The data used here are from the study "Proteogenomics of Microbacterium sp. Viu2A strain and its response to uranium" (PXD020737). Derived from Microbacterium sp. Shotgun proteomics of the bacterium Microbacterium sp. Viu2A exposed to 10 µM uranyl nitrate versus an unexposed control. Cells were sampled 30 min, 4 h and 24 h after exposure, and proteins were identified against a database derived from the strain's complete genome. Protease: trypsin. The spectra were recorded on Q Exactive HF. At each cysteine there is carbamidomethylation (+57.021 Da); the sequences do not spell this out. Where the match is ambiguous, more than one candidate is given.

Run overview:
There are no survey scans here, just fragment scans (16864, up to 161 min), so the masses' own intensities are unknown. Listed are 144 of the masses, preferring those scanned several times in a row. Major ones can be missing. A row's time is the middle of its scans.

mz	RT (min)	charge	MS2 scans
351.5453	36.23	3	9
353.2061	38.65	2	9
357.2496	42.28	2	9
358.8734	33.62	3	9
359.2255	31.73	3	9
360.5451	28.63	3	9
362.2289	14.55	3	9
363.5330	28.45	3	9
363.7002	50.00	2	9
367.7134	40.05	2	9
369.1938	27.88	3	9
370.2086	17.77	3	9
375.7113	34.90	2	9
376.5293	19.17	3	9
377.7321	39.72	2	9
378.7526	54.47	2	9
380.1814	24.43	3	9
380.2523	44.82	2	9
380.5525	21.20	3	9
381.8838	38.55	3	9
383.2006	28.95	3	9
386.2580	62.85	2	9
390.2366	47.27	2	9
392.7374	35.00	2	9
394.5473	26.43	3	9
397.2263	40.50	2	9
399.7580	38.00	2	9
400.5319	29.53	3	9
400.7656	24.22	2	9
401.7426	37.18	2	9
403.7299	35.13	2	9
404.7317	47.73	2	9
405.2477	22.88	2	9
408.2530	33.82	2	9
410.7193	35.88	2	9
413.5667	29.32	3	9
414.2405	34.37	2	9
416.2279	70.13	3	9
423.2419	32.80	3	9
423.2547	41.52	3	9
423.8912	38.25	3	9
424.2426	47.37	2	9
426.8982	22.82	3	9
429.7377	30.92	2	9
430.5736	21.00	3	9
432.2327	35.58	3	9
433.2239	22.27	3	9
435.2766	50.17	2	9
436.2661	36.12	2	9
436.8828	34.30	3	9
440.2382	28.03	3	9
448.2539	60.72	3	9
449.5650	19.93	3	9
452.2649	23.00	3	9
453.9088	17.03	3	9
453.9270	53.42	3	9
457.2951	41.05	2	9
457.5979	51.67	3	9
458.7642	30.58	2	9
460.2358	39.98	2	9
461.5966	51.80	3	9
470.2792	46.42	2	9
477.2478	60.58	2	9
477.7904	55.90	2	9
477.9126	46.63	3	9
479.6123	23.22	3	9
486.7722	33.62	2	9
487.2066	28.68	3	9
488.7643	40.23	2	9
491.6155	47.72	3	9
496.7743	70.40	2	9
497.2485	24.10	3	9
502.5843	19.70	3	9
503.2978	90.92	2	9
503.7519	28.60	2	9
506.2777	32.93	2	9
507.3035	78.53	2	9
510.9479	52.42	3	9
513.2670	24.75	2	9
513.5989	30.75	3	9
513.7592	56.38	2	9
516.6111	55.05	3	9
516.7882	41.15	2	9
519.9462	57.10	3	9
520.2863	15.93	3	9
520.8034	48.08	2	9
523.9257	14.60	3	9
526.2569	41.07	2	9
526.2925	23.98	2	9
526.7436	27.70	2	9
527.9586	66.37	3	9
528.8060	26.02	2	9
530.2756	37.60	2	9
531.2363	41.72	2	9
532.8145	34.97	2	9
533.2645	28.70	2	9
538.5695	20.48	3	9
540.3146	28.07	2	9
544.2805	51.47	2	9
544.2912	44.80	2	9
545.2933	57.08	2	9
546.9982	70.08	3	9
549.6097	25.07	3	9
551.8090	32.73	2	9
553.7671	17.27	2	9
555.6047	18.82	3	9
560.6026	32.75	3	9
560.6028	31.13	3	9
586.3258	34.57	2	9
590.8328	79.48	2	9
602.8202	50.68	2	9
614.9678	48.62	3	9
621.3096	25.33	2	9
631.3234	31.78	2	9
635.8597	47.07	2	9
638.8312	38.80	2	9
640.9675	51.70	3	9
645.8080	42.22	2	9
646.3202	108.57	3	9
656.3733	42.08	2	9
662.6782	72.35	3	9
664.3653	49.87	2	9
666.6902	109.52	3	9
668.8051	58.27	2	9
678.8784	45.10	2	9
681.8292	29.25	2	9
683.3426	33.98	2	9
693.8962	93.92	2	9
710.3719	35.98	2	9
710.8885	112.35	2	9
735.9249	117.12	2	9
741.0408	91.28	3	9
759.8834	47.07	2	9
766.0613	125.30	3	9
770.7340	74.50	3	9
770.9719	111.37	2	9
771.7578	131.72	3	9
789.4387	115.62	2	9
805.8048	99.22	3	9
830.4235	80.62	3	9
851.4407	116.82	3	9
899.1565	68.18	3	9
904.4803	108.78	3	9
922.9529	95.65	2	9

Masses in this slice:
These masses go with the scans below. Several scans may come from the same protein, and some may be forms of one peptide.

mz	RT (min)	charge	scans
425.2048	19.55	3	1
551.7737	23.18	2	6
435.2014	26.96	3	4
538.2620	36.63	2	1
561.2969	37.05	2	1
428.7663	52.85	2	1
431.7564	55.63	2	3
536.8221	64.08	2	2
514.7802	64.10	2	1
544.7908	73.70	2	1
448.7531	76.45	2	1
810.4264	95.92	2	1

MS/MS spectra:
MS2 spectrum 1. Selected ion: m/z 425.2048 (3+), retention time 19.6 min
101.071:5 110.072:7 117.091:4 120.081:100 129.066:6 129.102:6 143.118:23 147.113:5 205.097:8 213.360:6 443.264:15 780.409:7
Potential peptides:
1. FGAAM(+15.99)AEHPQAK, probability 90%
From: N5-carboxyaminoimidazole ribonucleotide synthase (purK, A0AAD3X4E4, Microbacterium maritypicum)
Labelled peaks: {"101.071": "immonium Q", "110.072": "immonium H", "120.081": "immonium F", "129.066": "int GA", "129.102": "y1-H2O", "147.113": "y1", "205.097": "b2", "443.264": "y4", "780.409": "y7"}

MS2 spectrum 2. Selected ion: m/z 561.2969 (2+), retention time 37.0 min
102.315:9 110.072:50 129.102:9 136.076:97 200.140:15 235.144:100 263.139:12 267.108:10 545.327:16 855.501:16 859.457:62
Potential peptides:
1. YVGGEAPTLSK, probability 60%
2. something unlisted, probability 40%
From: Transcription-repair-coupling factor (mfd, A0AAD3ZZ97, Microbacterium maritypicum), if the peptide is right
Labelled peaks: {"129.102": "y1-H2O", "136.076": "immonium Y", "235.144": "a2", "263.139": "b2", "545.327": "y5", "859.457": "y9"}

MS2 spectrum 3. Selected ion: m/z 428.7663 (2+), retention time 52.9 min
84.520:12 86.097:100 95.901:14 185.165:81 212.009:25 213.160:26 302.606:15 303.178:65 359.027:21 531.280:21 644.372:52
Potential peptides:
1. LVLLDQR, probability 95%
From: Aminopeptidase (MLI01_27680, A0A4Y4BD97, Microbacterium maritypicum)
Labelled peaks: {"86.097": "immonium L/I", "185.165": "a2", "213.160": "b2", "303.178": "y2", "531.280": "y4", "644.372": "y5"}

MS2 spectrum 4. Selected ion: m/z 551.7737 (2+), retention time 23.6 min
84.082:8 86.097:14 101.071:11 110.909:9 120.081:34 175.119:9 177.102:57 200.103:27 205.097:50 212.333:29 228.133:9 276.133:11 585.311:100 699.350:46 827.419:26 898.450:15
Potential peptides:
1. GFAQNPANQR, probability 99%
From: Phospho-2-dehydro-3-deoxyheptonate aldolase (F6W70_10415, A0A4Y4B7J5, Microbacterium maritypicum)
Labelled peaks: {"101.071": "immonium Q", "120.081": "immonium F", "175.119": "y1", "177.102": "a2", "200.103": "int AQ", "205.097": "b2", "276.133": "b3", "585.311": "y5", "699.350": "y6", "827.419": "y7", "898.450": "y8"}

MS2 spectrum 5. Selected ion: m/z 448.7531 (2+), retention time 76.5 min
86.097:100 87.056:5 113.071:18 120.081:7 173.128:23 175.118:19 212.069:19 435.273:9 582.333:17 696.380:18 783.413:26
Potential peptides:
1. LSNFFLR, probability 99%
From: Proline--tRNA ligase (proS, A0AAJ5SJN9, Microbacterium maritypicum)
Labelled peaks: {"86.097": "immonium L/I", "87.056": "immonium N", "120.081": "immonium F", "173.128": "a2", "175.118": "y1", "435.273": "y3", "582.333": "y4", "696.380": "y5", "783.413": "y6"}

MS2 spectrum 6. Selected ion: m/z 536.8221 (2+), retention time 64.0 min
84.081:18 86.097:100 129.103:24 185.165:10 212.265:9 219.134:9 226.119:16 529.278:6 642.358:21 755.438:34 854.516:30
Potential peptides:
1. KQTNGLLVLS, probability 90%
From: Superoxide dismutase (NMQ05_07460, A0ACD4B9N3, Microbacterium maritypicum)
Labelled peaks: {"84.081": "immonium K-NH3", "86.097": "immonium L/I", "219.134": "y2", "529.278": "b5", "642.358": "b6", "755.438": "b7", "854.516": "b8"}

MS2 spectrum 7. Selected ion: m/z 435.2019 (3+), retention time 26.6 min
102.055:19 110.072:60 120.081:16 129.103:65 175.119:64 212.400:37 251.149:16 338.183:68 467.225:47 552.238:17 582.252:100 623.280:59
Potential peptides:
1. IHEDGAVDEYR, probability 99%
From: Metal-dependent hydrolase (F6W70_06660, A0AAD3X4S2, Microbacterium maritypicum)
Labelled peaks: {"102.055": "immonium E", "110.072": "immonium H", "175.119": "y1", "251.149": "b2", "338.183": "y2", "467.225": "y3", "552.238": "b5", "582.252": "y4", "623.280": "b6"}

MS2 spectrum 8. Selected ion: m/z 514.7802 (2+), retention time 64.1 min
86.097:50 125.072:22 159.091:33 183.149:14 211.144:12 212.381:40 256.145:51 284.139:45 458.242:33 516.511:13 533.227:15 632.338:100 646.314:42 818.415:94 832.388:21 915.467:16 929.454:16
Potential peptides:
1. IPWTENLR, probability 90%
From: Cytochrome bc1 complex cytochrome b subunit (F6W70_10200, A0AAD3X5L8, Microbacterium maritypicum)
Labelled peaks: {"86.097": "immonium L/I", "159.091": "immonium W", "183.149": "a2", "211.144": "b2", "256.145": "int PW-CO", "284.139": "int PW", "458.242": "y7(2+)", "632.338": "y5", "818.415": "y6", "915.467": "y7"}

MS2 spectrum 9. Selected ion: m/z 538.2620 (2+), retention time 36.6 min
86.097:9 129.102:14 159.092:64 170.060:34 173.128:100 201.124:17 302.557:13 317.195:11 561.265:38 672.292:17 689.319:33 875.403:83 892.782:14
Potential peptides:
1. TVWQEDAAR, probability 99%
From: Acetylornithine transaminase (F6W70_15670, A0AAD3X1Z7, Microbacterium maritypicum)
Labelled peaks: {"159.092": "immonium W", "173.128": "a2", "201.124": "b2", "317.195": "y3", "561.265": "y5", "672.292": "y6-NH3", "689.319": "y6", "875.403": "y7"}

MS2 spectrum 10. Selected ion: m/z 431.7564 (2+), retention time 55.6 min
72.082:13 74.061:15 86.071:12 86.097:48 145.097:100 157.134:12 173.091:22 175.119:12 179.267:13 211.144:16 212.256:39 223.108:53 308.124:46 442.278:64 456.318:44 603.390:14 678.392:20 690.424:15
Potential peptides:
1. TASFPLVK, probability 90%
From: DivIVA domain-containing protein (PWF71_08850, A0AAJ5V8V8, Microbacterium maritypicum)
Labelled peaks: {"72.082": "immonium V", "74.061": "a1", "86.097": "immonium L/I", "145.097": "a2", "173.091": "b2", "211.144": "int PL", "456.318": "y4", "603.390": "y5", "690.424": "y6"}

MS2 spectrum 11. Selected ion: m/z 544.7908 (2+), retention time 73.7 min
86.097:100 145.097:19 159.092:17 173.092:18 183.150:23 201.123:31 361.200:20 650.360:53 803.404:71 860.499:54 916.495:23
Potential peptides:
1. TAIEVVDWR, probability 90%
From: DUF1684 domain-containing protein (MLI01_21750, A0A4Y4BA43, Microbacterium maritypicum)
Labelled peaks: {"86.097": "immonium L/I", "145.097": "a2", "159.092": "immonium W", "173.092": "b2", "361.200": "y2", "803.404": "y6", "916.495": "y7"}

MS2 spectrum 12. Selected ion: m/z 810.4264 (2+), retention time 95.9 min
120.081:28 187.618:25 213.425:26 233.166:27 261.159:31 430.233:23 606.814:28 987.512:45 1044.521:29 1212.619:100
Potential peptides:
1. LFFPAGPTGSVEELR, probability 90%
From: Siderophore-interacting protein (mxcB, A0A4Y4BBF9, Microbacterium maritypicum)
Labelled peaks: {"120.081": "immonium F", "233.166": "a2", "261.159": "b2", "606.814": "y12(2+)", "987.512": "y9", "1044.521": "y10", "1212.619": "y12"}

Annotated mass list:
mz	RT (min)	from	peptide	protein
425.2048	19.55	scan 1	FGAAM(+15.99)AEHPQAK	purK
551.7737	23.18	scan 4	GFAQNPANQR	Phospho-2-dehydro-3-deoxyheptonate aldolase (A0A4Y4B7J5)
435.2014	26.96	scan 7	IHEDGAVDEYR	Metal-dependent hydrolase (A0AAD3X4S2)
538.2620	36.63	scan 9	TVWQEDAAR	Acetylornithine transaminase (A0AAD3X1Z7)
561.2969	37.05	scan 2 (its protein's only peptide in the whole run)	YVGGEAPTLSK (uncertain)	mfd, if the peptide is right (rests on one peptide)
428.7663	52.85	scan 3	LVLLDQR	Aminopeptidase (A0A4Y4BD97)
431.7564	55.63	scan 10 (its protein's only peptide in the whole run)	TASFPLVK	DivIVA domain-containing protein (A0AAJ5V8V8) (rests on one peptide)
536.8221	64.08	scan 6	KQTNGLLVLS	Superoxide dismutase (A0ACD4B9N3)
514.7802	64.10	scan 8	IPWTENLR	Cytochrome bc1 complex cytochrome b subunit (A0AAD3X5L8)
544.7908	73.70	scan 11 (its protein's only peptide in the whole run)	TAIEVVDWR	DUF1684 domain-containing protein (A0A4Y4BA43) (rests on one peptide)
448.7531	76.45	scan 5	LSNFFLR	proS
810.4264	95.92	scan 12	LFFPAGPTGSVEELR	mxcB